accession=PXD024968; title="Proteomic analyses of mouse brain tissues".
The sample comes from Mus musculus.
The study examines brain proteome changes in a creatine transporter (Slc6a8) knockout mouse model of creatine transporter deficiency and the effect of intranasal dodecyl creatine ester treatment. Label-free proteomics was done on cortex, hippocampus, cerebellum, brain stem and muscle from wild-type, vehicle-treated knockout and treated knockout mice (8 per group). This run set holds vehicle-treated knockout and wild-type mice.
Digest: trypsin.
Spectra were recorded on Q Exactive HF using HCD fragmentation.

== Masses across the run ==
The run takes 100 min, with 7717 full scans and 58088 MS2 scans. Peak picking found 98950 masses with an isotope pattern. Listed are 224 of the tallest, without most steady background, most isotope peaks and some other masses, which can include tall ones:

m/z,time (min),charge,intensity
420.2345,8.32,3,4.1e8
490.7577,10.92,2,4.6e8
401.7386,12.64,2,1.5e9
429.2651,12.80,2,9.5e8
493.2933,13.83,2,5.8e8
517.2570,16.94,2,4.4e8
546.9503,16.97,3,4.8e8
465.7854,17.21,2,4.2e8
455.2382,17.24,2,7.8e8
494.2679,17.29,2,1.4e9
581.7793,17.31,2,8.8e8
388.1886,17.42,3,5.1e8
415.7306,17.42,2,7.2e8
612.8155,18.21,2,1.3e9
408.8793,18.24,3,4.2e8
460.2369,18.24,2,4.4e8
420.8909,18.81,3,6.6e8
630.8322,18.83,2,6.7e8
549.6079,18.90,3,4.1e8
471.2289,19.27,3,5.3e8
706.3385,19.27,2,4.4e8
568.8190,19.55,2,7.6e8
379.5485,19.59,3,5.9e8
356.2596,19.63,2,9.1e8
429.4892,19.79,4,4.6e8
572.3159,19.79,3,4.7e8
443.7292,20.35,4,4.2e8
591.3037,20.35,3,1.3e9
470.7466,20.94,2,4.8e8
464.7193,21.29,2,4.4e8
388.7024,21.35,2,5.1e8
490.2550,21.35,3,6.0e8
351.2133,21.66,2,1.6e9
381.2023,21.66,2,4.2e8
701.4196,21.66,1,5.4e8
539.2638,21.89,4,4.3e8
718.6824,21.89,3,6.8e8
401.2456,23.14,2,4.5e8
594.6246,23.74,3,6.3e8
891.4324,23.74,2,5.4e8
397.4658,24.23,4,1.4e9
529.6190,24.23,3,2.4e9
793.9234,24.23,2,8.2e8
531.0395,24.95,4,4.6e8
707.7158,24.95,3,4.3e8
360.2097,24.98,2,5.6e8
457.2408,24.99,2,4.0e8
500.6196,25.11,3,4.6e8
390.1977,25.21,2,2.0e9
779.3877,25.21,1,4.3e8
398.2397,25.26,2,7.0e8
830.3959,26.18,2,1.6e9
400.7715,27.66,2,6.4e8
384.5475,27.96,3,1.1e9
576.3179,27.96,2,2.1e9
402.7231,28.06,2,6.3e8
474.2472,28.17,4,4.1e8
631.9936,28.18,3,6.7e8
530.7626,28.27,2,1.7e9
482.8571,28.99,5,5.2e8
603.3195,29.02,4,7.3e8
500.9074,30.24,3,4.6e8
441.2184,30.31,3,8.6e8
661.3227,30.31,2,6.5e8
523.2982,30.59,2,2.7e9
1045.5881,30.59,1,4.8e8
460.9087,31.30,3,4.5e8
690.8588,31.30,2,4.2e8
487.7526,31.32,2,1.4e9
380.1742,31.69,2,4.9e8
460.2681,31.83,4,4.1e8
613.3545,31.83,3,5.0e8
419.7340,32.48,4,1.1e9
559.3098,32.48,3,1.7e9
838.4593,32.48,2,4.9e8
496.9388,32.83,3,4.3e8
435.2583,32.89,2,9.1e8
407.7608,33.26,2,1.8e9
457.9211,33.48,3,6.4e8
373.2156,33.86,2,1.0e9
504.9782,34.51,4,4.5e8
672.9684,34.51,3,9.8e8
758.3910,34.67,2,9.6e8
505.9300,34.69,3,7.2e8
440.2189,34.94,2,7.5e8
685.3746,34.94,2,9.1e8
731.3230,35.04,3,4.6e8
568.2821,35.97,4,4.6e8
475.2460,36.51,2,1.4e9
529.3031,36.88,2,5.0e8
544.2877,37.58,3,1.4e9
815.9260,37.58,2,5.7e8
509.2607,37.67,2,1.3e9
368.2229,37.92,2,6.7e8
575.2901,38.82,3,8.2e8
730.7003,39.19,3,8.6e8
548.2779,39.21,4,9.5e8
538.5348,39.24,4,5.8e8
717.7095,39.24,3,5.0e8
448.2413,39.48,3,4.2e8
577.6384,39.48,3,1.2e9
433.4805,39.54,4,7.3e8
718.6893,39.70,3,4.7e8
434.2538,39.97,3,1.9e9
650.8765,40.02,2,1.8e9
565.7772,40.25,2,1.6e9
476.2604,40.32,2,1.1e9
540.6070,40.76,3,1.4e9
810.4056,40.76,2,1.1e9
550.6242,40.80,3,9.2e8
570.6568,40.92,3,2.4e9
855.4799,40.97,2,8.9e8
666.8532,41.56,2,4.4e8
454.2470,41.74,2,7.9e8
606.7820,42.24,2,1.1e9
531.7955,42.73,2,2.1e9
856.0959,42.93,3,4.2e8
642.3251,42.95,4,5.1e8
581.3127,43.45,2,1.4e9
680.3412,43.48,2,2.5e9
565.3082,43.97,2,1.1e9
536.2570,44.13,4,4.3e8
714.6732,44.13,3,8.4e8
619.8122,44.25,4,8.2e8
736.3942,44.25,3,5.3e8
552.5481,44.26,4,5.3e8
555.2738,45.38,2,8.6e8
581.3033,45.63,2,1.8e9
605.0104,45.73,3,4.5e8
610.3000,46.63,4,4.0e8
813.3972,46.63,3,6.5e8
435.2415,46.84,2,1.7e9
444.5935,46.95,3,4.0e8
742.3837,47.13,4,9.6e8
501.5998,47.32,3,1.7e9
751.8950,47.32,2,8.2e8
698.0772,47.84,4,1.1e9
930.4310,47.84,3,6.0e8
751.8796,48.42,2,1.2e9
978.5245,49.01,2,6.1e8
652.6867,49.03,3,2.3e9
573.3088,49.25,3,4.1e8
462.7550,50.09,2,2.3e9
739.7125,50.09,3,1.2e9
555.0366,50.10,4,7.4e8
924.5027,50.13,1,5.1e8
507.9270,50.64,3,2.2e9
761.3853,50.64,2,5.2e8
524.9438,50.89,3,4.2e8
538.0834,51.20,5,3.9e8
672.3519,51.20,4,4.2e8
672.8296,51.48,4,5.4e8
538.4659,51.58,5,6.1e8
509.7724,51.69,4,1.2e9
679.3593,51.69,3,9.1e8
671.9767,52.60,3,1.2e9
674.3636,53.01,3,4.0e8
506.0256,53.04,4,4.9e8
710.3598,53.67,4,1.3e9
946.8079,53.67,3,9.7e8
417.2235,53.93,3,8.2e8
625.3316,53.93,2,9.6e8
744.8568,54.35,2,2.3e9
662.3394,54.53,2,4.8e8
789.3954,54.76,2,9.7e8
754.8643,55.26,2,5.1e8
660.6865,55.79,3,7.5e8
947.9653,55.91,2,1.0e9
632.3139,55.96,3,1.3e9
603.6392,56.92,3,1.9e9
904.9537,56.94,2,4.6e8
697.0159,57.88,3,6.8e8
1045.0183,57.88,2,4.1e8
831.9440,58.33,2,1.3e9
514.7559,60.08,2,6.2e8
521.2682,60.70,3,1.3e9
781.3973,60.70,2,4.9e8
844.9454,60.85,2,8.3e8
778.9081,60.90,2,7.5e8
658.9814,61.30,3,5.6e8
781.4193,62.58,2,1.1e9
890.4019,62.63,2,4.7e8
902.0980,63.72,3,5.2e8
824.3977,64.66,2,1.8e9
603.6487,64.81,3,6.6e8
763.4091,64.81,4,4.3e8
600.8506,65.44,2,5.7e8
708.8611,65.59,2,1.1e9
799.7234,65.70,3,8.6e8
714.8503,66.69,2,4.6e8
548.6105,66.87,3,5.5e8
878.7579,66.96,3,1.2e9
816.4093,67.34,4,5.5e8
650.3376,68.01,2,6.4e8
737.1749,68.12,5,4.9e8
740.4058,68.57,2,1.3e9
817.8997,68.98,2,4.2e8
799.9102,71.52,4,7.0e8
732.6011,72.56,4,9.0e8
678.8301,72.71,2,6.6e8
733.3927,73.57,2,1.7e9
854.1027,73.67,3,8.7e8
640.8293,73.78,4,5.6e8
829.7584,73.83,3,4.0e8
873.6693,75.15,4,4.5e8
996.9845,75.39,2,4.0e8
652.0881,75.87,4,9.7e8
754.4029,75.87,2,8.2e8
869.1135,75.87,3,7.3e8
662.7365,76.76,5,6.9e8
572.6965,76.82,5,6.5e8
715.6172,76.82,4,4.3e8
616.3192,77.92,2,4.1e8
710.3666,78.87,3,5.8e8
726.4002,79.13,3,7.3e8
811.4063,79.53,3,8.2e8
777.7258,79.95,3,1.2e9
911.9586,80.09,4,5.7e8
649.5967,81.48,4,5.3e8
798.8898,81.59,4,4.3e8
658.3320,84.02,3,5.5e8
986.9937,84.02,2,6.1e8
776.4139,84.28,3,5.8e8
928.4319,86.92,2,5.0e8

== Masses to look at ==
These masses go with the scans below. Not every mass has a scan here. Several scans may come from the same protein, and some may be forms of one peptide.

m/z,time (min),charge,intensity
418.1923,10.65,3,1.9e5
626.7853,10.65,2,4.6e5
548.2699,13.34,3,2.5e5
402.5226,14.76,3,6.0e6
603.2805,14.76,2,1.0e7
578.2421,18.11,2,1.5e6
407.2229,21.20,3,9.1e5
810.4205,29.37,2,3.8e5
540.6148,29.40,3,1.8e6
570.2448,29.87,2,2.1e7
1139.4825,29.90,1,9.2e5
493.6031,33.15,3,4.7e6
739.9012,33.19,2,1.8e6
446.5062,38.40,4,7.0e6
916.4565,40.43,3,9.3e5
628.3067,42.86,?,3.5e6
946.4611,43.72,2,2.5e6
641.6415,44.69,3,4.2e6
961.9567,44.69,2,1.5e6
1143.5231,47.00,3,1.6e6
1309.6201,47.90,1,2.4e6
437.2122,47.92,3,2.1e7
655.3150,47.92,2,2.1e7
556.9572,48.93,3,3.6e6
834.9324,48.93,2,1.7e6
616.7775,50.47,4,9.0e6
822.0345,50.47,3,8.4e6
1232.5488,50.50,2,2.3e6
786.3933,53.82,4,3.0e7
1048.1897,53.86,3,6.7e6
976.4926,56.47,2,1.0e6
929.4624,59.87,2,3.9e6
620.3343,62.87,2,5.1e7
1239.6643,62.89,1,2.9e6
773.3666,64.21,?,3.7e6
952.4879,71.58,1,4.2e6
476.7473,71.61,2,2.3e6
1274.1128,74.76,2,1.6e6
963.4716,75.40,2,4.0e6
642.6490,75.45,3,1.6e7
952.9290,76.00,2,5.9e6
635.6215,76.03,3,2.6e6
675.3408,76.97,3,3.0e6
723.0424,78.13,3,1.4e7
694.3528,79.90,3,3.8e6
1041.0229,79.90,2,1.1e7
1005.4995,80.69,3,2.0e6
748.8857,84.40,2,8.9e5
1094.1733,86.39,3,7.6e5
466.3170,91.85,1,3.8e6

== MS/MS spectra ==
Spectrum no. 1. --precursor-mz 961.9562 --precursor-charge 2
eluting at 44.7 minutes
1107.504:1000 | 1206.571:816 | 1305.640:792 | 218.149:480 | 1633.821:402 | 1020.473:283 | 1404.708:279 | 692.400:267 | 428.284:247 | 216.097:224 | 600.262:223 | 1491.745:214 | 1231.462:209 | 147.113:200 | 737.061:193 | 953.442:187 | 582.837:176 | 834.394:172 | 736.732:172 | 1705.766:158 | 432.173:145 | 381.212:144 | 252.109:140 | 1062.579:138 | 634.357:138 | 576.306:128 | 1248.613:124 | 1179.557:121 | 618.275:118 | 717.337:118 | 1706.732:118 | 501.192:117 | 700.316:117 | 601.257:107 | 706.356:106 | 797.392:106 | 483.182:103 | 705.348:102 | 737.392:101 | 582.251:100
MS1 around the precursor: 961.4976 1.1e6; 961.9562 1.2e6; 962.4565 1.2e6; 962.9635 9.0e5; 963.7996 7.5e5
Likeliest peptide: NTDTSVVVSWEESRDAK (99%)
Matched peaks: y1 at 147.113, b2 at 216.097, y2 at 218.149, b4 at 432.173, b5-H2O at 501.192, y5 at 576.306, b6-H2O at 600.262, b6 at 618.275, b7-NH3 at 700.316, y6 at 705.348, b7 at 717.337, y7 at 834.394, prec-NH3^2 at 953.442, y8 at 1020.473, y9 at 1107.504, y10 at 1206.571, y11 at 1305.640, y12 at 1404.708, y13 at 1491.745, b15 at 1705.766

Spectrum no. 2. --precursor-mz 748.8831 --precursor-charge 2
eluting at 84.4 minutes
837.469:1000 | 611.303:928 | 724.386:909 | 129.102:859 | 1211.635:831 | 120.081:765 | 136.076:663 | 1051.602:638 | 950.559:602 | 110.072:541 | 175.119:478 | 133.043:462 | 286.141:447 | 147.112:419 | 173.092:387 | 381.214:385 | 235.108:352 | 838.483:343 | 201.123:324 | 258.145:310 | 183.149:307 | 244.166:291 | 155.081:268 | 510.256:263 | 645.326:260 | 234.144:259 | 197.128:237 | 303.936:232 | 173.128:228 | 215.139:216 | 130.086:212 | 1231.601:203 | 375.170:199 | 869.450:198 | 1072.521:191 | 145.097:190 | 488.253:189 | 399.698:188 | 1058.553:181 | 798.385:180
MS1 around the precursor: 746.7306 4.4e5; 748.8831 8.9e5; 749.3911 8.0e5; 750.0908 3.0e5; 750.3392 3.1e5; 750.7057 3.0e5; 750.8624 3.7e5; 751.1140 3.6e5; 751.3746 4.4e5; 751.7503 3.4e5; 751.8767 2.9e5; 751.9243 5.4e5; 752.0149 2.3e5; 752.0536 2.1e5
Likeliest peptide: DGIC(+57.02)TLLITEFSK (99%)
Matched peaks: imm(F) at 120.081, y1-H2O at 129.102, y1-NH3 at 130.086, imm(C(cam)) at 133.043, y1 at 147.112, int. TL-H2O at 197.128, int. TL at 215.139, y2 at 234.144, int. FS at 235.108, a3 at 258.145, b3 at 286.141, int. IC(+57.02)T at 375.170, y3 at 381.214, int. IC(+57.02)TL at 488.253, y4 at 510.256, y5 at 611.303, y6 at 724.386, y7 at 837.469, y8 at 950.559, y9 at 1051.602, y10 at 1211.635

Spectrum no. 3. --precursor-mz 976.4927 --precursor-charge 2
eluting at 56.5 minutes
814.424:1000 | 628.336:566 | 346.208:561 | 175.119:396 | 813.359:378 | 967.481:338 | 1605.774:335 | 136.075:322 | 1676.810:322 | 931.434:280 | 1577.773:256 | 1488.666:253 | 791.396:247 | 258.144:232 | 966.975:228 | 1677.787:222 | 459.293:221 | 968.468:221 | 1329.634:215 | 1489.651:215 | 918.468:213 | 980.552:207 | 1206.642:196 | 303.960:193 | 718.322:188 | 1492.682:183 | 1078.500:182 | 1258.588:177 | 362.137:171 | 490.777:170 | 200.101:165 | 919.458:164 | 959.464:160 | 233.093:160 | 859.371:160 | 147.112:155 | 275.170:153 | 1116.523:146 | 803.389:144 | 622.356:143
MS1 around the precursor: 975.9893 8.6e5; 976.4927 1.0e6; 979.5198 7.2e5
Likeliest peptide: DSEEERIKEAAAYIAQK via the M+1 peak (99%)
Matched peaks: imm(Y) at 136.075, y1 at 147.112, int. AQ at 200.101, y2-NH3 at 258.144, y2 at 275.170, y3 at 346.208, y4 at 459.293, y5 at 622.356, b14^2 at 803.389, b7 at 859.371, y16^2 at 918.468, prec-H2O^2 at 966.975, prec-NH3^2 at 967.481, b9 at 1116.523, b11 at 1258.588, b12 at 1329.634, b13 at 1492.682, a14 at 1577.773, b14 at 1605.774, b15 at 1676.810

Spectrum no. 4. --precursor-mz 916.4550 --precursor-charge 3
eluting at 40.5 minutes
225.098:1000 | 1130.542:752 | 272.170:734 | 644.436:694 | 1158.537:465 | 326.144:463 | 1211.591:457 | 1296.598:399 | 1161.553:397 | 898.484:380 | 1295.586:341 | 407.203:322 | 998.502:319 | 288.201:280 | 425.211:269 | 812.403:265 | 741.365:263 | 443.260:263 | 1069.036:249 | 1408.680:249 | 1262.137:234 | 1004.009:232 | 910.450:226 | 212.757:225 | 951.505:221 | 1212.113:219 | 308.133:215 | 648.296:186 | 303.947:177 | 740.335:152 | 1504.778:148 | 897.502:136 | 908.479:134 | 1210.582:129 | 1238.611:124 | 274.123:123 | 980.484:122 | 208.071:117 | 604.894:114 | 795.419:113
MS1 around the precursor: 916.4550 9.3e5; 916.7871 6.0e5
Likeliest peptide: SHTVWEKENVKLHC(+57.02)SVAGWPEPR via the M+1 peak (85%)
Matched peaks: b2 at 225.098, y2 at 272.170, b3-H2O at 308.133, b3 at 326.144, b4-H2O at 407.203, b4 at 425.211, y11^2 at 648.296, b6 at 740.335, y6 at 741.365, y7 at 812.403, prec-NH3^3 at 910.450, y9-H2O at 980.484, y9 at 998.502, y17^2 at 1004.009, y10 at 1158.537, b10 at 1210.582, b10 M+1 at 1211.591, y11 at 1295.586, y11 M+1 at 1296.598, y12 at 1408.680

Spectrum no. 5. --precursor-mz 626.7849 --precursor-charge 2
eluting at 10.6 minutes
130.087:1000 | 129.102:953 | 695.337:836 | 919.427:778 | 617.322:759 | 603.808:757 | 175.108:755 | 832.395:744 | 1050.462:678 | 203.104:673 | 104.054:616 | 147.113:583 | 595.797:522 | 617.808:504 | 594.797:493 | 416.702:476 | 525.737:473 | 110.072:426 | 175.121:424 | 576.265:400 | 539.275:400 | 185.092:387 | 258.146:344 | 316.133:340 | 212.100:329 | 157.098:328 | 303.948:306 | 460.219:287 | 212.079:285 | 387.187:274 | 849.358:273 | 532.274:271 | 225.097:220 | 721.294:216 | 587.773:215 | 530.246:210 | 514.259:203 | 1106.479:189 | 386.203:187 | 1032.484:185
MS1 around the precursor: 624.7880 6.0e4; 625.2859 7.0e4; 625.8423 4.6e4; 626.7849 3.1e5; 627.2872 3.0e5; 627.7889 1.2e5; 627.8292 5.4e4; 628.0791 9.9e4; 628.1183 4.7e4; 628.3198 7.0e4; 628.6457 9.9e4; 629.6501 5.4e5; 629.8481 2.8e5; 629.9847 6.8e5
Likeliest peptide: TTMSHYQQEK (99%)
Matched peaks: imm(M) at 104.054, imm(H) at 110.072, y1-H2O at 129.102, y1-NH3 at 130.087, y1 at 147.113, a2 at 175.108, b2-H2O at 185.092, b2 at 203.104, int. SH at 225.097, y2-H2O at 258.146, b3-H2O at 316.133, y3-H2O at 386.203, y3-NH3 at 387.187, y6^2 at 416.702, y7^2 at 460.219, y4-H2O at 514.259, y8^2 at 525.737, y4 at 532.274, y9^2 at 576.265, y5 at 695.337, b6 at 721.294, y6 at 832.395, b7 at 849.358, y7 at 919.427, y8 at 1050.462

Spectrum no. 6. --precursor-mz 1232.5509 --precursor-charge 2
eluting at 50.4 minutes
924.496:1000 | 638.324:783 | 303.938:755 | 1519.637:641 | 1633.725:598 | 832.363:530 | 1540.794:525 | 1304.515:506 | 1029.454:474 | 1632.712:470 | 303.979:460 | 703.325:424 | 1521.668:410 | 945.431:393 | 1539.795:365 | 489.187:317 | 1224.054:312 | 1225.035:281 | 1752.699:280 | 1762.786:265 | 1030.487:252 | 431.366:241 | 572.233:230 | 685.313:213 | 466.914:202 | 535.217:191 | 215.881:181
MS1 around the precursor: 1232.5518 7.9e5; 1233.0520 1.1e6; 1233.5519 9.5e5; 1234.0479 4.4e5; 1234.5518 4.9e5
Likeliest peptide: YGMHTLEISKC(+57.02)DFEDTAQYR (90%)
Matched peaks: b4 at 489.187, b5-H2O at 572.233, y5 at 638.324, b6-H2O at 685.313, b6 at 703.325, b7 at 832.363, b8 at 945.431, y8 at 1029.454, prec-NH3^2 at 1224.054, y10 at 1304.515, y12 at 1519.637, y13 at 1632.712, y13 M+1 at 1633.725

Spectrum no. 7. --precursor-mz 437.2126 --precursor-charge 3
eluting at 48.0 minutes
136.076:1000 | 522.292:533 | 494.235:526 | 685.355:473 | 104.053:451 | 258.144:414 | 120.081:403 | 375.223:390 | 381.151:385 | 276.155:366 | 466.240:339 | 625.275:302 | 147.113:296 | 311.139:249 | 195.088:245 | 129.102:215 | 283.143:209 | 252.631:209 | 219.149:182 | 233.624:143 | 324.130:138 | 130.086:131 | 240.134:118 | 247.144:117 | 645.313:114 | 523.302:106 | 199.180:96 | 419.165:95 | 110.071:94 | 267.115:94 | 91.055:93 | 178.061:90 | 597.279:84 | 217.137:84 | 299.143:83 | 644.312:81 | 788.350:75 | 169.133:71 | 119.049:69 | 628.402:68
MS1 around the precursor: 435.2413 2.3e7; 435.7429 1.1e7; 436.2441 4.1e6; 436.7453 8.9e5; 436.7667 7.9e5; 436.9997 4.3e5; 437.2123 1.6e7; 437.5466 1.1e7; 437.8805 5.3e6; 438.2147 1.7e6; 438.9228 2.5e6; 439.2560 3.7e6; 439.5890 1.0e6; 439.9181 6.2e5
Likeliest peptide: GHEGIMYFVEK (99%)
Matched peaks: imm(M) at 104.053, imm(H) at 110.071, imm(F) at 120.081, y1-H2O at 129.102, y1-NH3 at 130.086, imm(Y) at 136.076, y1 at 147.113, b2 at 195.088, int. FV-CO at 219.149, int. FV at 247.144, y2-H2O at 258.144, y2 at 276.155, int. YF-CO at 283.143, int. YF at 311.139, b3 at 324.130, y3 at 375.223, b4 at 381.151, a5 at 466.240, b5 at 494.235, y4 at 522.292, a6 at 597.279, b6 at 625.275, y5 at 685.355

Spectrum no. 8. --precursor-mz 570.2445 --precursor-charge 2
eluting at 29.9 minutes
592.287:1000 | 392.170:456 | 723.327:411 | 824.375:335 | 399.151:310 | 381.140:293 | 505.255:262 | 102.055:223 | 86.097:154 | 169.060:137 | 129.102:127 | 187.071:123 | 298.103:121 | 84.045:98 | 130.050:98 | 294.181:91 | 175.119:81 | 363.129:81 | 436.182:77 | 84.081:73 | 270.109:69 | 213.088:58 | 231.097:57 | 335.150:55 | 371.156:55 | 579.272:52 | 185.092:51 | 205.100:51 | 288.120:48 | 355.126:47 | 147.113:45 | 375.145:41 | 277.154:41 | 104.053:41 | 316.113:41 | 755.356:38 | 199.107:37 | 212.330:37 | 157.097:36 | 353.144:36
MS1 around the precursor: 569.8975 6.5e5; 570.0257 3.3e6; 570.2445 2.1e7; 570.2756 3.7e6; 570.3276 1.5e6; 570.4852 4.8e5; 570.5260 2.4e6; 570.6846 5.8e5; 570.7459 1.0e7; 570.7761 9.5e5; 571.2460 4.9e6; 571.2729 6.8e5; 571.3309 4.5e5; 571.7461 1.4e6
Likeliest peptide: EGETMSLGC(+57.02)R (99%)
Matched peaks: imm(E-H2O) at 84.045, imm(L/I) at 86.097, a1 at 102.055, imm(M) at 104.053, b2-H2O at 169.060, y1 at 175.119, b2 at 187.071, int. ET-H2O at 213.088, int. ET at 231.097, a3 at 288.120, b3-H2O at 298.103, b3 at 316.113, y2 at 335.150, y3-NH3 at 375.145, y3 at 392.170, b4-H2O at 399.151, y4 at 505.255, y5 at 592.287, y6 at 723.327, y7 at 824.375

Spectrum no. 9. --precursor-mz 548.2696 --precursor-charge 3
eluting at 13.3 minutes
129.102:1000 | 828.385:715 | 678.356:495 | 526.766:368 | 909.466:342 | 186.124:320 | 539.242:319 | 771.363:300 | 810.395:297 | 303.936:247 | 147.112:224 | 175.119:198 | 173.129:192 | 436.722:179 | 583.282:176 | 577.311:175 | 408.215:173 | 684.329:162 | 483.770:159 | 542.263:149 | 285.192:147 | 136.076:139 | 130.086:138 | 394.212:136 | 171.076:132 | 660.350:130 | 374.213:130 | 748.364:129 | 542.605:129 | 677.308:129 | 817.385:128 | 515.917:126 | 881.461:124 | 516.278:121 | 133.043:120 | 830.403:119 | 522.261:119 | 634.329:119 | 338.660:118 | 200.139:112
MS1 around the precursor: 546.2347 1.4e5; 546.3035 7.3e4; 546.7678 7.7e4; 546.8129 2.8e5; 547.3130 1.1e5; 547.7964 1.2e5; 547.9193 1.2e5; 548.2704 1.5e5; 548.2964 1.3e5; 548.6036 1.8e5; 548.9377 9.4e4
Likeliest peptide: RSAVYTHGSTAYSSR (99%)
Matched peaks: imm(Y) at 136.076, y1 at 175.119, b7^2 at 408.215, b8^2 at 436.722, prec-H2O^3 at 542.263, b5 at 577.311, y5 at 583.282, b6-H2O at 660.350, b6 at 678.356, y6 at 684.329, y7 at 771.363, y8 at 828.385

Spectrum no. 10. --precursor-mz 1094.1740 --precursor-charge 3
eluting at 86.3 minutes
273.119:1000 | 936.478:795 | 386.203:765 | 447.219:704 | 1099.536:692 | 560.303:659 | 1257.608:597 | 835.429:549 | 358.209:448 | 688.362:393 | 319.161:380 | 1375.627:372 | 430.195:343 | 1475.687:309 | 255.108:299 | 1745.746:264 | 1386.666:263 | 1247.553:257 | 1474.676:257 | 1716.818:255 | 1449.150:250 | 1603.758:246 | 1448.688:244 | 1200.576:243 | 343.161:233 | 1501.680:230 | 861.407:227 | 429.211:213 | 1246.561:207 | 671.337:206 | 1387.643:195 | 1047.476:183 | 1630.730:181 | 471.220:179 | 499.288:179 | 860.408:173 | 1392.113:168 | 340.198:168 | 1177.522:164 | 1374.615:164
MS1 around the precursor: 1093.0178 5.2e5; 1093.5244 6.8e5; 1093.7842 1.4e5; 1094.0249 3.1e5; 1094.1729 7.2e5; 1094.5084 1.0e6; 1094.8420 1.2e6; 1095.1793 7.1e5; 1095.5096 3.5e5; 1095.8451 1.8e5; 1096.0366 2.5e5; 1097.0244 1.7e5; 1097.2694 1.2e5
Likeliest peptide: NTGIIEMFMEKLQDEDEGTYTFQIQDGK (99%)
Matched peaks: b3-H2O at 255.108, b3 at 273.119, y3 at 319.161, a4 at 358.209, b4 at 386.203, y4-H2O at 429.211, y4-NH3 at 430.195, y4 at 447.219, b5 at 499.288, y5 at 560.303, y6-NH3 at 671.337, y6 at 688.362, y7 at 835.429, y8 at 936.478, y9 at 1099.536, y11 at 1257.608, y12 at 1386.666, y13 at 1501.680, y14 at 1630.730, y15 at 1745.746
Looks chimeric with: NDLQLQVQAEADGLADAEER (2+, m/z 1093.03): b3 at 343.161, b4 at 471.220, y8 at 860.408, y12 at 1246.561, y13 at 1374.615

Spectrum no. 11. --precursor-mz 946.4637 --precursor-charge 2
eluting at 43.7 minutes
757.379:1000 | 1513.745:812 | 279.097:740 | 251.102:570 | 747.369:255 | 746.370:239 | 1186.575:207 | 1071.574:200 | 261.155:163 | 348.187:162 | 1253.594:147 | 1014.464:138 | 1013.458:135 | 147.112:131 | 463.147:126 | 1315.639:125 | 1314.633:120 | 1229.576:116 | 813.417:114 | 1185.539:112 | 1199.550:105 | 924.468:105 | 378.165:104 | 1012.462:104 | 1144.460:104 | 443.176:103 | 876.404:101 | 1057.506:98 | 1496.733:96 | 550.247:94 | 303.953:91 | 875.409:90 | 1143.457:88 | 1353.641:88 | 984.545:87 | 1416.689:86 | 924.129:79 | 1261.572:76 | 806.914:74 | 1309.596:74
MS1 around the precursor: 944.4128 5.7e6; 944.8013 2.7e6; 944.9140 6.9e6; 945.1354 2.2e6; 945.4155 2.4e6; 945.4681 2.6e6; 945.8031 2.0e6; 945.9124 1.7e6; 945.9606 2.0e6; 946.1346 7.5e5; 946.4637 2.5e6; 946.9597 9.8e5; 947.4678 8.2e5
Likeliest peptide: DYVPTEDSPRLEVENK via the M+1 peak (99%)
Matched peaks: y1 at 147.112, a2 at 251.102, y2 at 261.155, b2 at 279.097, b3 at 378.165, int. PTED at 443.176, y13^2 at 757.379, y14^2 at 806.914, y8 at 984.545, y9 at 1071.574, y11 at 1315.639, y12 at 1416.689, y13 at 1513.745

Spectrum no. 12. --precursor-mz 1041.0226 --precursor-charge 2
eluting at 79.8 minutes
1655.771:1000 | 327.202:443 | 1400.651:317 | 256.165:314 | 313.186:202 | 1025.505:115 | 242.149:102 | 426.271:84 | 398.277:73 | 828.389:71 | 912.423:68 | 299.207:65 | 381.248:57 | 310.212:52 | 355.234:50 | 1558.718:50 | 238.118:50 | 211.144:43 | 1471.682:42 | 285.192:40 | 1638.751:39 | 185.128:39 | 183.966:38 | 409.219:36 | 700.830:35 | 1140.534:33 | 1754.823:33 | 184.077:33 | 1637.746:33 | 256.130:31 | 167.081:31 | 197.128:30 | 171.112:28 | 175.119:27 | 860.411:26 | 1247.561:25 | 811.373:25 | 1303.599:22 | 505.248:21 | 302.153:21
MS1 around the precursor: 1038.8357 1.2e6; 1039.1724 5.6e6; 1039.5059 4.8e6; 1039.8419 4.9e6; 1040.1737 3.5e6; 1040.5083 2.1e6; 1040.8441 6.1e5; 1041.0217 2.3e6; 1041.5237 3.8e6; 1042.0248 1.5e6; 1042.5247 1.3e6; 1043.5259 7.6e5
Likeliest peptide: AAIAVPSAPYDITC(+57.02)LESFR (99%)
Matched peaks: int. AV at 171.112, y1 at 175.119, int. AI at 185.128, int. VP at 197.128, int. PSA-H2O at 238.118, int. PSA at 256.130, b3 at 256.165, a4 at 299.207, b4 at 327.202, int. AIAV at 355.234, int. IAVP at 381.248, a5 at 398.277, y3 at 409.219, b5 at 426.271, y11^2 at 700.830, y6 at 811.373, y14^2 at 828.389, y7 at 912.423, y8 at 1025.505, y9 at 1140.534, y10 at 1303.599, y11 at 1400.651, y12 at 1471.682, y13 at 1558.718, y14-H2O at 1637.746, y14-NH3 at 1638.751, y14 at 1655.771

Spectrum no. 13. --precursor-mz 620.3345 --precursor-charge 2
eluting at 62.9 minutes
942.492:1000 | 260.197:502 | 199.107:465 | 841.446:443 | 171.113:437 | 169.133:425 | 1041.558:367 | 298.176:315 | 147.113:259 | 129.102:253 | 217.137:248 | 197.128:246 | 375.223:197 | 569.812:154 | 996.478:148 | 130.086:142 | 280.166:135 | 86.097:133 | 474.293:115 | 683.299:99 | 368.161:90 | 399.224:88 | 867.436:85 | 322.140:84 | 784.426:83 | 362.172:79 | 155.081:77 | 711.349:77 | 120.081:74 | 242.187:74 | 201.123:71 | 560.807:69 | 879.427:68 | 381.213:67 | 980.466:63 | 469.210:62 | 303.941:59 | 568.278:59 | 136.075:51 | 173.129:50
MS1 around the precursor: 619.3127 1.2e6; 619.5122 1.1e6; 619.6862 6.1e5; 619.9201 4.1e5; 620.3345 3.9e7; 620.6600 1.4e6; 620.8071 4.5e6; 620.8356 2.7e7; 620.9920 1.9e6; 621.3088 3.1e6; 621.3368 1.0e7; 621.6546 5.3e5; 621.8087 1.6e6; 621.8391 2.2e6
Likeliest peptide: TPVTGYFVDLK (99%)
Matched peaks: imm(L/I) at 86.097, imm(F) at 120.081, y1-H2O at 129.102, y1-NH3 at 130.086, imm(Y) at 136.075, y1 at 147.113, int. PV-CO at 169.133, a2 at 171.113, int. VT-CO at 173.129, int. PV at 197.128, b2 at 199.107, int. VT at 201.123, y2-H2O at 242.187, y2 at 260.197, b3-H2O at 280.166, b3 at 298.176, int. TGY at 322.140, int. FVD at 362.172, int. GYF at 368.161, y3 at 375.223, b4-H2O at 381.213, b4 at 399.224, int. TGYF at 469.210, y4 at 474.293, y10-H2O^2 at 560.807, y10^2 at 569.812, y6 at 784.426, y7 at 841.446, y8 at 942.492, b9 at 980.466, y9 at 1041.558

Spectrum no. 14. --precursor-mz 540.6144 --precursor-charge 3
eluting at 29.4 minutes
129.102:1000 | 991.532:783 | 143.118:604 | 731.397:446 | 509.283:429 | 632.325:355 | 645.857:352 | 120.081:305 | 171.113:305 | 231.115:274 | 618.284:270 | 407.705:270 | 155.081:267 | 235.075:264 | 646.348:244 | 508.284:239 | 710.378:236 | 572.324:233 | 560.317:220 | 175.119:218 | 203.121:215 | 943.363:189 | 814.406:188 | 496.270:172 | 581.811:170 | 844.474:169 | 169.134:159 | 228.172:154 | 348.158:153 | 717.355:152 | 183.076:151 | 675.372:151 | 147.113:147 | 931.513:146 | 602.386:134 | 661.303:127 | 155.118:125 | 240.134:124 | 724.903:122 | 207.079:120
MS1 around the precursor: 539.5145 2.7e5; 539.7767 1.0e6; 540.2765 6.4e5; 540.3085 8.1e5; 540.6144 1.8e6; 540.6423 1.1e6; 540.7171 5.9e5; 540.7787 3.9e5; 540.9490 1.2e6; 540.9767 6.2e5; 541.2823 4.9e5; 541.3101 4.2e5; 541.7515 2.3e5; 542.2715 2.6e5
Likeliest peptide: EAEFQRQEWIRK (99%)
Matched peaks: imm(F) at 120.081, y1-H2O at 129.102, y1 at 147.113, b2-H2O at 183.076, y8^2 at 572.324, y9^2 at 645.857, y10^2 at 710.378

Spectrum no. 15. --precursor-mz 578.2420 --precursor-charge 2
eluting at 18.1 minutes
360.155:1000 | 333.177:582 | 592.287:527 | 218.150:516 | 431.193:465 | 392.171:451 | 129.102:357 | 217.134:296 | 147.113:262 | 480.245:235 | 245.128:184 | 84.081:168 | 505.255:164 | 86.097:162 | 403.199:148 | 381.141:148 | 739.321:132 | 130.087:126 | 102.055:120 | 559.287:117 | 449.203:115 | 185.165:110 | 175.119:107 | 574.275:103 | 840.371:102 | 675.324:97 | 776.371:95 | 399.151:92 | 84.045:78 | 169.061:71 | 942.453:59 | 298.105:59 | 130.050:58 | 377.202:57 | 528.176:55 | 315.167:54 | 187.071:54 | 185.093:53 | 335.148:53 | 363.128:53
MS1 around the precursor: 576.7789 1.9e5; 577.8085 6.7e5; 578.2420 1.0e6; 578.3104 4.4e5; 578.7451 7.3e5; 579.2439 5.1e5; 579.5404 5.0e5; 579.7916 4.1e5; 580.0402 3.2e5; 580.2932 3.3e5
Compared with scan 8, this peptide measures about 15.99 Da heavier. The peaks in common include scan 8's b2, y1, y2, y3, y4 and y5. Shifted by that mass: that scan's y6 to 739.321, y7 to 840.371.
Likeliest peptide: EGETM(+15.99)SLGC(+57.02)R (99%)
Matched peaks: imm(E-H2O) at 84.045, imm(L/I) at 86.097, a1 at 102.055, b2-H2O at 169.061, y1 at 175.119, b2 at 187.071, b3-H2O at 298.105, y2 at 335.148, y3 at 392.171, b4-H2O at 399.151, int. TM(+15.99)SL at 449.203, y4 at 505.255, y5-H2O at 574.275, y5 at 592.287, y6-CH4SO at 675.324, y6 at 739.321, y7-CH4SO at 776.371, y7 at 840.371

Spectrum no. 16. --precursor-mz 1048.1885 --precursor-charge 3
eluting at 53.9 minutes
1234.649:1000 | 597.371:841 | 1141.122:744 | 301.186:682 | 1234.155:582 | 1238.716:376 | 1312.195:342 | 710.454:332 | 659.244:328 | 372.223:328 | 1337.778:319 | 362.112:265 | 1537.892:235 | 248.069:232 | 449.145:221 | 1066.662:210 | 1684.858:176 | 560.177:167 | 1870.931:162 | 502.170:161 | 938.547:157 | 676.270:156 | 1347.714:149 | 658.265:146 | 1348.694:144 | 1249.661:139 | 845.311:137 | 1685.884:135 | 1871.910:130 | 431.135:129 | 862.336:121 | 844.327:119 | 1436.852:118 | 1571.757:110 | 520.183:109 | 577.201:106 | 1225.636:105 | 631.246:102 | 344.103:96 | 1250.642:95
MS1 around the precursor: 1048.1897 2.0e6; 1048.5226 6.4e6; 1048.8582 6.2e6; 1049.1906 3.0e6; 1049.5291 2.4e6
Likeliest peptide: C(+57.02)SNSAGVGEPSETTEVTVVGDKLDIPKAPGK (99%)
Matched peaks: b2 at 248.069, y3 at 301.186, b3-H2O at 344.103, b3 at 362.112, y4 at 372.223, b4-H2O at 431.135, b4 at 449.145, b5-H2O at 502.170, b5 at 520.183, b6-NH3 at 560.177, b6 at 577.201, y6 at 597.371, b7-H2O at 658.265, b7-NH3 at 659.244, b7 at 676.270, y7 at 710.454, b9-H2O at 844.327, b9-NH3 at 845.311, b9 at 862.336, y10 at 1066.662, y22^2 at 1141.122, y24-NH3^2 at 1225.636, y24^2 at 1234.155, y24^2 M+1 at 1234.649, y12 at 1238.716, y26^2 at 1312.195, y13 at 1337.778, y27^2 at 1347.714, y14 at 1436.852, y15 at 1537.892

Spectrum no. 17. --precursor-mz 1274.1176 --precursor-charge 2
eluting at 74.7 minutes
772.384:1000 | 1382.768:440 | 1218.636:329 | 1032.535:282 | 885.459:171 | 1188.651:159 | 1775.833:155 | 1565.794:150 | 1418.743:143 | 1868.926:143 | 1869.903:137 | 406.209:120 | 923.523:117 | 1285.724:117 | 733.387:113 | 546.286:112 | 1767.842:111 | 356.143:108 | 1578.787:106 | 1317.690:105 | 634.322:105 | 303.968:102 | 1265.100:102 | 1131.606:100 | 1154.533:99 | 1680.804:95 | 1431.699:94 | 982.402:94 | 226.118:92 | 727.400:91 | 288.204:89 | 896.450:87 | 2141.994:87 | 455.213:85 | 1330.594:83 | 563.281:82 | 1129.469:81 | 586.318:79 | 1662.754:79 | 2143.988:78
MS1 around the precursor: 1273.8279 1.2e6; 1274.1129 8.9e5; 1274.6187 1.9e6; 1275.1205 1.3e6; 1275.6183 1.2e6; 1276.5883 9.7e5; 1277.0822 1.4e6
Likeliest peptide: NKYGSETSDFTVSVFIPEEELR (99%)
Matched peaks: b2-NH3 at 226.118, y2 at 288.204, int. PEE at 356.143, b3 at 406.209, y4 at 546.286, y6 at 772.384, y7 at 885.459, b9 at 982.402, y8 at 1032.535, b10 at 1129.469, y9 at 1131.606, y10 at 1218.636, prec-H2O^2 at 1265.100, y11 at 1317.690, y12 at 1418.743, y13 at 1565.794, b15 at 1662.754, y14 at 1680.804, y15 at 1767.842, b16 at 1775.833, y16 at 1868.926, y19 at 2141.994

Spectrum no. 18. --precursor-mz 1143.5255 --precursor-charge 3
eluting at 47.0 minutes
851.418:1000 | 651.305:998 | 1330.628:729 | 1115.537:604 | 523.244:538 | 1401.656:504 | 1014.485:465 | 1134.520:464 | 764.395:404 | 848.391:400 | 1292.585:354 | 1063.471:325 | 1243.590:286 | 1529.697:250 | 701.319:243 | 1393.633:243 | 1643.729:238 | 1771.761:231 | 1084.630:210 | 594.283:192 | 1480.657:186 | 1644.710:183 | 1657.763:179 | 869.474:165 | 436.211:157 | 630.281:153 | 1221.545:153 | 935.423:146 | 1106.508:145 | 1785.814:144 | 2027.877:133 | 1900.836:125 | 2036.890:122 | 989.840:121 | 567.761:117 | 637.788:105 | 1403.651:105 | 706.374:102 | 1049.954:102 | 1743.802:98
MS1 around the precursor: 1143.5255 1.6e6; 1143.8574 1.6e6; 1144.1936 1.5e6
Likeliest peptide: RQESEAFSQASATSYQQQASQTYSLGASSSSR (99%)
Matched peaks: y4 at 436.211, y5 at 523.244, b10^2 at 567.761, y6 at 594.283, b5 at 630.281, b12-H2O^2 at 637.788, y7 at 651.305, b6 at 701.319, y8 at 764.395, b7 at 848.391, y9 at 851.418, b8 at 935.423, y10 at 1014.485, b19^2 at 1049.954, b9 at 1063.471, y11 at 1115.537, b10 at 1134.520, b11 at 1221.545, y12 at 1243.590, b12 at 1292.585, y13 at 1330.628, b13 at 1393.633, y14 at 1401.656, b14 at 1480.657, y15 at 1529.697, b15 at 1643.729, y16 at 1657.763, b16 at 1771.761, y17 at 1785.814, b18 at 2027.877

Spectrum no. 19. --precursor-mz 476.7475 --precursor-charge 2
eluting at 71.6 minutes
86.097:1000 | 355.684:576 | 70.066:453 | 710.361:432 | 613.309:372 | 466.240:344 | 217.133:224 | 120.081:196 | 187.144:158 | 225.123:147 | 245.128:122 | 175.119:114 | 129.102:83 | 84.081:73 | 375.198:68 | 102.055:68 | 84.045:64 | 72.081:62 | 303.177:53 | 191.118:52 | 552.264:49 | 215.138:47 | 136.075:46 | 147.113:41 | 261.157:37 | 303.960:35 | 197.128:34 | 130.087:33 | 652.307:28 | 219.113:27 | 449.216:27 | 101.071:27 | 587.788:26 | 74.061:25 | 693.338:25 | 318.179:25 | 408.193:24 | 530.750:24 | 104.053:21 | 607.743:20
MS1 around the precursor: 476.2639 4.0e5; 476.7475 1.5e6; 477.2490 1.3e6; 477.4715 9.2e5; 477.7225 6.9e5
Likeliest peptide: (+42.01)-SLPFYQR (99%)
Matched peaks: imm(P) at 70.066, imm(Q-NH3) at 84.045, imm(L/I) at 86.097, imm(Q) at 101.071, a1 at 102.055, imm(F) at 120.081, imm(Y) at 136.075, y1 at 175.119, a2 at 215.138, int. PF-CO at 217.133, b2-H2O at 225.123, int. PF at 245.128, y2 at 303.177, y5^2 at 355.684, int. PFY at 408.193, y3-NH3 at 449.216, y3 at 466.240, y4 at 613.309, y5-NH3 at 693.338, y5 at 710.361

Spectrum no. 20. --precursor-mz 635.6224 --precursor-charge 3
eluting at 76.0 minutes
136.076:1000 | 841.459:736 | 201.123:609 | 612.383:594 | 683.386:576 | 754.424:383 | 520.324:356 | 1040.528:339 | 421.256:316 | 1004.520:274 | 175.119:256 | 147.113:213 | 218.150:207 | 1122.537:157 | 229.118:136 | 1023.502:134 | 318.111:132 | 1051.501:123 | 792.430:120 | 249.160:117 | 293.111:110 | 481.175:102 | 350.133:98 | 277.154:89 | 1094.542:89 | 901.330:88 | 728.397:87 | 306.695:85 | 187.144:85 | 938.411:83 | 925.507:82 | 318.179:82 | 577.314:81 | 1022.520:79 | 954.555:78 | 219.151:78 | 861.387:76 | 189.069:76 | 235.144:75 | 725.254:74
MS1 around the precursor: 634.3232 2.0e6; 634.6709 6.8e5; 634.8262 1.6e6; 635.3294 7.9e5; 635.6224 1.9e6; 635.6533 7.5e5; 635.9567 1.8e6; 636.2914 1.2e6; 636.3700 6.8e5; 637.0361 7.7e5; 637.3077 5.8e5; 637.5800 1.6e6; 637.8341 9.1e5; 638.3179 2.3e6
Likeliest peptide: MGEYYEQYSAYVFVR (99%)
Matched peaks: imm(Y) at 136.076, y1 at 175.119, b2 at 189.069, int. EY at 293.111, b3 at 318.111, int. GEY at 350.133, y3 at 421.256, b4 at 481.175, y4 at 520.324, y5 at 683.386, y6 at 754.424, y7 at 841.459, y8 at 1004.520

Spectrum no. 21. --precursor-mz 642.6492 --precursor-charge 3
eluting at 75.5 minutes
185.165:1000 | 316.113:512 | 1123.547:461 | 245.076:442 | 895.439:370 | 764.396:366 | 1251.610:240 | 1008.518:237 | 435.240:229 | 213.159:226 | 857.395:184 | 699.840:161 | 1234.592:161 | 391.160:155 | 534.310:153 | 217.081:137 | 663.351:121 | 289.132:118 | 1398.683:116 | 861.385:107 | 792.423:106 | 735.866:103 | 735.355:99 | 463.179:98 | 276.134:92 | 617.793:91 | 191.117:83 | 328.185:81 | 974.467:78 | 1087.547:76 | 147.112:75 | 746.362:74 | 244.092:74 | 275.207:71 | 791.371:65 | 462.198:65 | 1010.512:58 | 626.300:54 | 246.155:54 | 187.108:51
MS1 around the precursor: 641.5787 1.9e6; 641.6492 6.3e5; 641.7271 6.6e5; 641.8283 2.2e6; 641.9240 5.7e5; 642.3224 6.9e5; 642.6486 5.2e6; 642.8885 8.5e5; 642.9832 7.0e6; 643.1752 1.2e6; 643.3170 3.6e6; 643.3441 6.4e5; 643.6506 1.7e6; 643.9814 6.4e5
Likeliest peptide: LVDEAFQDLMTEVC(+57.02)KK (99%)
Matched peaks: y1 at 147.112, a2 at 185.165, b2 at 213.159, int. DE-CO at 217.081, int. QD at 244.092, int. DE at 245.076, y2 at 275.207, int. FQ at 276.134, int. C(+57.02)K at 289.132, int. DEA at 316.113, b3 at 328.185, int. FQD at 391.160, y3 at 435.240, int. AFQD at 462.198, int. DEAF at 463.179, y4 at 534.310, y10-NH3^2 at 617.793, y10^2 at 626.300, y5 at 663.351, y11^2 at 699.840, y12^2 at 735.355, y6 at 764.396, y13-NH3^2 at 791.371, y14^2 at 857.395, y7 at 895.439, y8 at 1008.518, y9 at 1123.547, y10-NH3 at 1234.592, y10 at 1251.610, y11 at 1398.683

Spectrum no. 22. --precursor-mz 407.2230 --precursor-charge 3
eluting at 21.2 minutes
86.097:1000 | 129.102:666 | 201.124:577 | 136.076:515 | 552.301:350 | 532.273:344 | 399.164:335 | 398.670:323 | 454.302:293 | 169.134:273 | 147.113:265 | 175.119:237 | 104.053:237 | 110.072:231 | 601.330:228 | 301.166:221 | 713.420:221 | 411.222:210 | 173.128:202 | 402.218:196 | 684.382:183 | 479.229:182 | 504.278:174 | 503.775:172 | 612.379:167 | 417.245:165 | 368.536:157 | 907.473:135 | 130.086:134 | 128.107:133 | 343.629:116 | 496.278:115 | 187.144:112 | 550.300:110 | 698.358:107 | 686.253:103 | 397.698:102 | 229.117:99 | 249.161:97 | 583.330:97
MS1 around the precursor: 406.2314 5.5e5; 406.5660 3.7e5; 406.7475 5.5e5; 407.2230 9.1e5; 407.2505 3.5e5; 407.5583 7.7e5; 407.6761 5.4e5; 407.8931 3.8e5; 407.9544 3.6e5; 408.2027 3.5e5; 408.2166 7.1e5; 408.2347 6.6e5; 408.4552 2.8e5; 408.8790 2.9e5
Likeliest peptide: DLAVHTAHSLR (99%)
Matched peaks: imm(L/I) at 86.097, imm(H) at 110.072, y1 at 175.119, a2 at 201.124, b2 at 229.117, y7-H2O^2 at 402.218, y7^2 at 411.222, y9^2 at 496.278, y5 at 583.330, y6 at 684.382

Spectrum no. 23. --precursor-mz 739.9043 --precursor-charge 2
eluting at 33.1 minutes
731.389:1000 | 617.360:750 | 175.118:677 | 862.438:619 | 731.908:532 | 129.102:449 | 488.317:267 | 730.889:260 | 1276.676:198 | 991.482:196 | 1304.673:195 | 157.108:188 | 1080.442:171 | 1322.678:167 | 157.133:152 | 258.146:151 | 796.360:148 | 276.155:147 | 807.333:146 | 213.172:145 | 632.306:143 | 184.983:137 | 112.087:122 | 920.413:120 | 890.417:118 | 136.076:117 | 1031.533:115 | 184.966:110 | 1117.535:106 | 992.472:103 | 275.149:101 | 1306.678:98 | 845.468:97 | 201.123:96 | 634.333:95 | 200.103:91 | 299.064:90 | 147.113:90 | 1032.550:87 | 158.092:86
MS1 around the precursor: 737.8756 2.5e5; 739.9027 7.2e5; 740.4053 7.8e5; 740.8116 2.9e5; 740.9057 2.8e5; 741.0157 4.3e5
Likeliest peptide: RYKGELDESLLR (99%)
Matched peaks: imm(R-NH3) at 112.087, imm(Y) at 136.076, y1-H2O at 157.108, y1-NH3 at 158.092, y1 at 175.118, int. SL at 201.123, y4 at 488.317, y5 at 617.360, b5 at 634.333, prec-H2O^2 at 730.889, prec-NH3^2 at 731.389, y7 at 845.468, b7 at 862.438, b8 at 991.482, y9 at 1031.533, a11 at 1276.676, b11 at 1304.673, y11 at 1322.678

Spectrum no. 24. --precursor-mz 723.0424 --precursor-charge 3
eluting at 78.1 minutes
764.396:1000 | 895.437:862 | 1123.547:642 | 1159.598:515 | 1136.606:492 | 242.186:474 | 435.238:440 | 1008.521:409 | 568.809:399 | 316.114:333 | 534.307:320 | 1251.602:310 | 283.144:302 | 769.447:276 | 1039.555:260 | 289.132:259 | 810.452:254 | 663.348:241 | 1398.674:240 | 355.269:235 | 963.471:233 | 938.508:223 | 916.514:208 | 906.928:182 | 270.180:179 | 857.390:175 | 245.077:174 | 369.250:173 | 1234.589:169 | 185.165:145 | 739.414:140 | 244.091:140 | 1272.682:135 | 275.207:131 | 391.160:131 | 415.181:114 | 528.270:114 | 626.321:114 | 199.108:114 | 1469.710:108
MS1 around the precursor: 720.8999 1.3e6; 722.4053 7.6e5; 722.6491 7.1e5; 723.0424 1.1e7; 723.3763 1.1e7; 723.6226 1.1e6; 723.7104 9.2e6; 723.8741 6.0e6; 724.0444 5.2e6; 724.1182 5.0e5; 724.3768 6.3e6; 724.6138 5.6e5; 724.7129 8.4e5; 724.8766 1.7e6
Against scan 21, this peptide measures about 241.18 Da heavier. Recurring here: that scan's y5, y6, y7, y8, y9, y10, y11 and y14^2.
Likeliest peptide: LKLVDEAFQDLMTEVC(+57.02)KK (99%)
Matched peaks: b2 at 242.186, int. QD at 244.091, int. DE at 245.077, y2 at 275.207, int. C(+57.02)K at 289.132, int. DEA at 316.114, b3 at 355.269, int. FQD at 391.160, int. VDEA at 415.181, y3 at 435.238, y4 at 534.307, y5 at 663.348, y6 at 764.396, b7 at 769.447, y14^2 at 857.390, y7 at 895.437, y15^2 at 906.928, b8 at 916.514, y16^2 at 963.471, y8 at 1008.521, y9 at 1123.547, b10 at 1159.598, y10-NH3 at 1234.589, y10 at 1251.602, b11 at 1272.682, y11 at 1398.674, y12 at 1469.710

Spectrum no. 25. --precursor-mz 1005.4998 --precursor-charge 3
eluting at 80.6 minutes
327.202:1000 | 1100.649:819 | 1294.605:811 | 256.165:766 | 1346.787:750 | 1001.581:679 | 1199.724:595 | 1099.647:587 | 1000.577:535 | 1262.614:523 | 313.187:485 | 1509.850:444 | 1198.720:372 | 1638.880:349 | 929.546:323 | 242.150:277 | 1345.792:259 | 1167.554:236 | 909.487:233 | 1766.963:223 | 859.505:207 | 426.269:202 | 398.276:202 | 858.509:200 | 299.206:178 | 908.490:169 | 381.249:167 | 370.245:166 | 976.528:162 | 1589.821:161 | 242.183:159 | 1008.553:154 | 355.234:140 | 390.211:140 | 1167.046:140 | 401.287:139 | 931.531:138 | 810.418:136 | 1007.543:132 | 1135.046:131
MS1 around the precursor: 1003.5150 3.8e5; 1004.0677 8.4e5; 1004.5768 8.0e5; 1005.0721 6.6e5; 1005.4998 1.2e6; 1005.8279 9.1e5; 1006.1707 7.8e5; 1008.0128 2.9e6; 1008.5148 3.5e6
Likeliest peptide: AAIAVPSAPYDITC(+57.02)LESFRDSM(+15.99)VLGWK via the M+1 peak (55%)
Matched peaks: b3 at 256.165, a4 at 299.206, b4 at 327.202, int. AIAV at 355.234, int. IAVP at 381.249, y3 at 390.211, a5 at 398.276, b5 at 426.269, y19-CH4SO^2 at 1135.046, y19^2 at 1167.046, y19^2 M+1 at 1167.554, y22-CH4SO^2 at 1262.614, y22^2 at 1294.605

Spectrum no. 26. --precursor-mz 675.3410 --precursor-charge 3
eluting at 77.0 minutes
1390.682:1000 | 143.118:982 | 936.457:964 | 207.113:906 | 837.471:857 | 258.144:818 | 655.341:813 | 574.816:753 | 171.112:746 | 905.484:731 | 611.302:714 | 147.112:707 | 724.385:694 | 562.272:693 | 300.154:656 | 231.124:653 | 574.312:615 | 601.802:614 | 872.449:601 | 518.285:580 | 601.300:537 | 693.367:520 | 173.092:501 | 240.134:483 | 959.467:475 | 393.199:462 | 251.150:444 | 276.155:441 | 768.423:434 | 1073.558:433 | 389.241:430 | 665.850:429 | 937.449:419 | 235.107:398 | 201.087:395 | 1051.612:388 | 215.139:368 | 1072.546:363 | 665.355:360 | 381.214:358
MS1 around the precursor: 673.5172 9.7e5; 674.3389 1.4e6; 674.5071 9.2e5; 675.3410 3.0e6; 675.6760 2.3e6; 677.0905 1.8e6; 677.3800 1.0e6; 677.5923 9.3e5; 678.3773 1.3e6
Relative to scan 2, the neutral mass is about 527.25 Da heavier. Shared peaks include scan 2's y1, y3, y5, y6, y7 and y9.
Likeliest peptide: HDFKDGIC(+57.02)TLLITEFSK (90%)
Matched peaks: y1 at 147.112, y3 at 381.214, y5 at 611.302, y6 at 724.385, y7 at 837.471, y9 at 1051.612

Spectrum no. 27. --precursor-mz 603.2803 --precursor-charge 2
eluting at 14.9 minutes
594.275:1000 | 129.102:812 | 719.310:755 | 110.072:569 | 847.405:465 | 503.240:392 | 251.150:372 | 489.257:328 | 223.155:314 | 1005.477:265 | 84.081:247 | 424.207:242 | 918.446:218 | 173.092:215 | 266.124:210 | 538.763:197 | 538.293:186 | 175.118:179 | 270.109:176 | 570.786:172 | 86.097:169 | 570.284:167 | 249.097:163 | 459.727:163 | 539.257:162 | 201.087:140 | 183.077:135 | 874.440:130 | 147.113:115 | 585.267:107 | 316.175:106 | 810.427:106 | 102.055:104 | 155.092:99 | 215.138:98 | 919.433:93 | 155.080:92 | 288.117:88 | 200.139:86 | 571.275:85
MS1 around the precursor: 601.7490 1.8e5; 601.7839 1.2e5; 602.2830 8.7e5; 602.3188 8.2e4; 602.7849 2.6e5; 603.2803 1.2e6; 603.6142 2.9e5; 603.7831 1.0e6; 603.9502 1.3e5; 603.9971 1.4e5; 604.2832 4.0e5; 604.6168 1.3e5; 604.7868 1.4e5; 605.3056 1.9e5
Likeliest peptide: EASAKDDQWR (99%)
Matched peaks: imm(K-NH3) at 84.081, a1 at 102.055, a2 at 173.092, y1 at 175.118, b2-H2O at 183.077, int. AK at 200.139, b2 at 201.087, b3-H2O at 270.109, b3 at 288.117, y6^2 at 424.207, y7^2 at 459.727, y3 at 489.257, y8^2 at 503.240, y9^2 at 538.763, prec-H2O^2 at 594.275, y5 at 719.310, y6 at 847.405, y7 at 918.446, y8 at 1005.477

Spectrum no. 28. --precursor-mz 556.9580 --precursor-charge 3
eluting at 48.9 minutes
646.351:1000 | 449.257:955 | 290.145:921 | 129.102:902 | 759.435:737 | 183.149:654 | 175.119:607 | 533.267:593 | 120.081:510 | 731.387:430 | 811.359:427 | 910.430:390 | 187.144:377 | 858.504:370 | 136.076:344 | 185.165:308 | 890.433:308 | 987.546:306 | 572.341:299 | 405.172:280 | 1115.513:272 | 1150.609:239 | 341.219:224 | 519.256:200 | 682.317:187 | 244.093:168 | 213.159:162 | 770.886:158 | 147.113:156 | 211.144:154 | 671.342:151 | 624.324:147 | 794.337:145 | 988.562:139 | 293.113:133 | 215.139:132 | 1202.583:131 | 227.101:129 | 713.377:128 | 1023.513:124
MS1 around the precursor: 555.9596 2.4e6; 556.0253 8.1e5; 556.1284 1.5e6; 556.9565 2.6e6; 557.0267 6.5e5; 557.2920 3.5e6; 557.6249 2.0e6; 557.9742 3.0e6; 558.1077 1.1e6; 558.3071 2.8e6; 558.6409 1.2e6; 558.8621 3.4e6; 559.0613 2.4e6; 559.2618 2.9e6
Likeliest peptide: KDAGFYEVILKDDR (99%)
Matched peaks: imm(F) at 120.081, imm(Y) at 136.076, y1 at 175.119, int. VI-CO at 185.165, int. VI at 213.159, b2-NH3 at 227.101, int. DAG at 244.093, y2 at 290.145, int. YE at 293.113, y3 at 405.172, b5 at 519.256, y4 at 533.267, y5 at 646.351, b6 at 682.317, y12^2 at 713.377, y6 at 759.435, y13^2 at 770.886, b7-NH3 at 794.337, b7 at 811.359, y7 at 858.504, b8 at 910.430, y8 at 987.546, b9 at 1023.513, y9 at 1150.609

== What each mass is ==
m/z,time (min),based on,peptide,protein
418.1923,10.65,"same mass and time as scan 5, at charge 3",TTMSHYQQEK,Myom1
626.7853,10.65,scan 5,TTMSHYQQEK,Myom1
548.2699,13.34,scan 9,RSAVYTHGSTAYSSR,Myom1
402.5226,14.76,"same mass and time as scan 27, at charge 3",EASAKDDQWR,Myom1
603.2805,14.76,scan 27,EASAKDDQWR,Myom1
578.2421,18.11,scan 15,EGETM(+15.99)SLGC(+57.02)R,Myom1
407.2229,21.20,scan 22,DLAVHTAHSLR,Aarsd1
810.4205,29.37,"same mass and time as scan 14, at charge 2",EAEFQRQEWIRK,Myom1
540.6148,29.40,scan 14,EAEFQRQEWIRK,Myom1
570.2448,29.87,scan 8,EGETMSLGC(+57.02)R,Myom1
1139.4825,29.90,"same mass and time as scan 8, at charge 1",EGETMSLGC(+57.02)R,Myom1
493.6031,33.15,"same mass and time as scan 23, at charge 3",RYKGELDESLLR,Myom1
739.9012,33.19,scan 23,RYKGELDESLLR,Myom1
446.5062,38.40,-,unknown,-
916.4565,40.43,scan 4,SHTVWEKENVKLHC(+57.02)SVAGWPEPR via the M+1 peak,Myom1
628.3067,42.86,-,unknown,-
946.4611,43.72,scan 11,DYVPTEDSPRLEVENK via the M+1 peak,Myom1
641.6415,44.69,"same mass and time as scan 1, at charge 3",NTDTSVVVSWEESRDAK,Myom1
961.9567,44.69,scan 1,NTDTSVVVSWEESRDAK,Myom1
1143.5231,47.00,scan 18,RQESEAFSQASATSYQQQASQTYSLGASSSSR,Myom1
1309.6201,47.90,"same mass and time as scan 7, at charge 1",GHEGIMYFVEK,Myom1
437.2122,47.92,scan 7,GHEGIMYFVEK,Myom1
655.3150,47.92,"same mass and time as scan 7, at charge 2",GHEGIMYFVEK,Myom1
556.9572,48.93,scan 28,KDAGFYEVILKDDR,Myom1
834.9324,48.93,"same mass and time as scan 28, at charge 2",KDAGFYEVILKDDR,Myom1
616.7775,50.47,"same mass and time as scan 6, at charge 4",YGMHTLEISKC(+57.02)DFEDTAQYR,Myom1
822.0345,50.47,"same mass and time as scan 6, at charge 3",YGMHTLEISKC(+57.02)DFEDTAQYR,Myom1
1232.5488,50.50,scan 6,YGMHTLEISKC(+57.02)DFEDTAQYR,Myom1
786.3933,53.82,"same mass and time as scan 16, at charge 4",C(+57.02)SNSAGVGEPSETTEVTVVGDKLDIPKAPGK,Myom1
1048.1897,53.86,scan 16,C(+57.02)SNSAGVGEPSETTEVTVVGDKLDIPKAPGK,Myom1
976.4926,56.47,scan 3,DSEEERIKEAAAYIAQK via the M+1 peak,Myom1
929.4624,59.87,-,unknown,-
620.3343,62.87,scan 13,TPVTGYFVDLK,Myom1
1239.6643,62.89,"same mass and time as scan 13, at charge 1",TPVTGYFVDLK,Myom1
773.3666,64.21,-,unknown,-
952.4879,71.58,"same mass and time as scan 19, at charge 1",(+42.01)-SLPFYQR,Myom1
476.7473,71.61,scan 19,(+42.01)-SLPFYQR,Myom1
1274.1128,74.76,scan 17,NKYGSETSDFTVSVFIPEEELR,Myom1
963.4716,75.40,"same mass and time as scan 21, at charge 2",LVDEAFQDLMTEVC(+57.02)KK,Myom1
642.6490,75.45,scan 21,LVDEAFQDLMTEVC(+57.02)KK,Myom1
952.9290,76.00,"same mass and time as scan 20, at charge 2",MGEYYEQYSAYVFVR,Myom1
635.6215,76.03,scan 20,MGEYYEQYSAYVFVR,Myom1
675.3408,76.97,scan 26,HDFKDGIC(+57.02)TLLITEFSK,Myom1
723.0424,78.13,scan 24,LKLVDEAFQDLMTEVC(+57.02)KK,Myom1
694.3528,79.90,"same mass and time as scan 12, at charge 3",AAIAVPSAPYDITC(+57.02)LESFR,a variant or close relative of Myom1
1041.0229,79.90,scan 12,AAIAVPSAPYDITC(+57.02)LESFR,a variant or close relative of Myom1
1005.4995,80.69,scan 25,AAIAVPSAPYDITC(+57.02)LESFRDSM(+15.99)VLGWK via the M+1 peak (uncertain),"a variant or close relative of Myom1, if the peptide is right"
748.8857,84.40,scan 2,DGIC(+57.02)TLLITEFSK,Myom1
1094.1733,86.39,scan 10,NTGIIEMFMEKLQDEDEGTYTFQIQDGK,Myom1
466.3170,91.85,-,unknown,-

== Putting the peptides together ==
- Scans 1, 2, 3, 4, 5, 6, 7, 8, 9, 10, 11, 12, 13, 14, 15, 16, 17, 18, 19, 20, 21, 23, 24, 26, 27 and 28: 25 peptides of Myomesin-1 (Myom1, Q62234) or of its close relatives. Scan 25 may belong here too.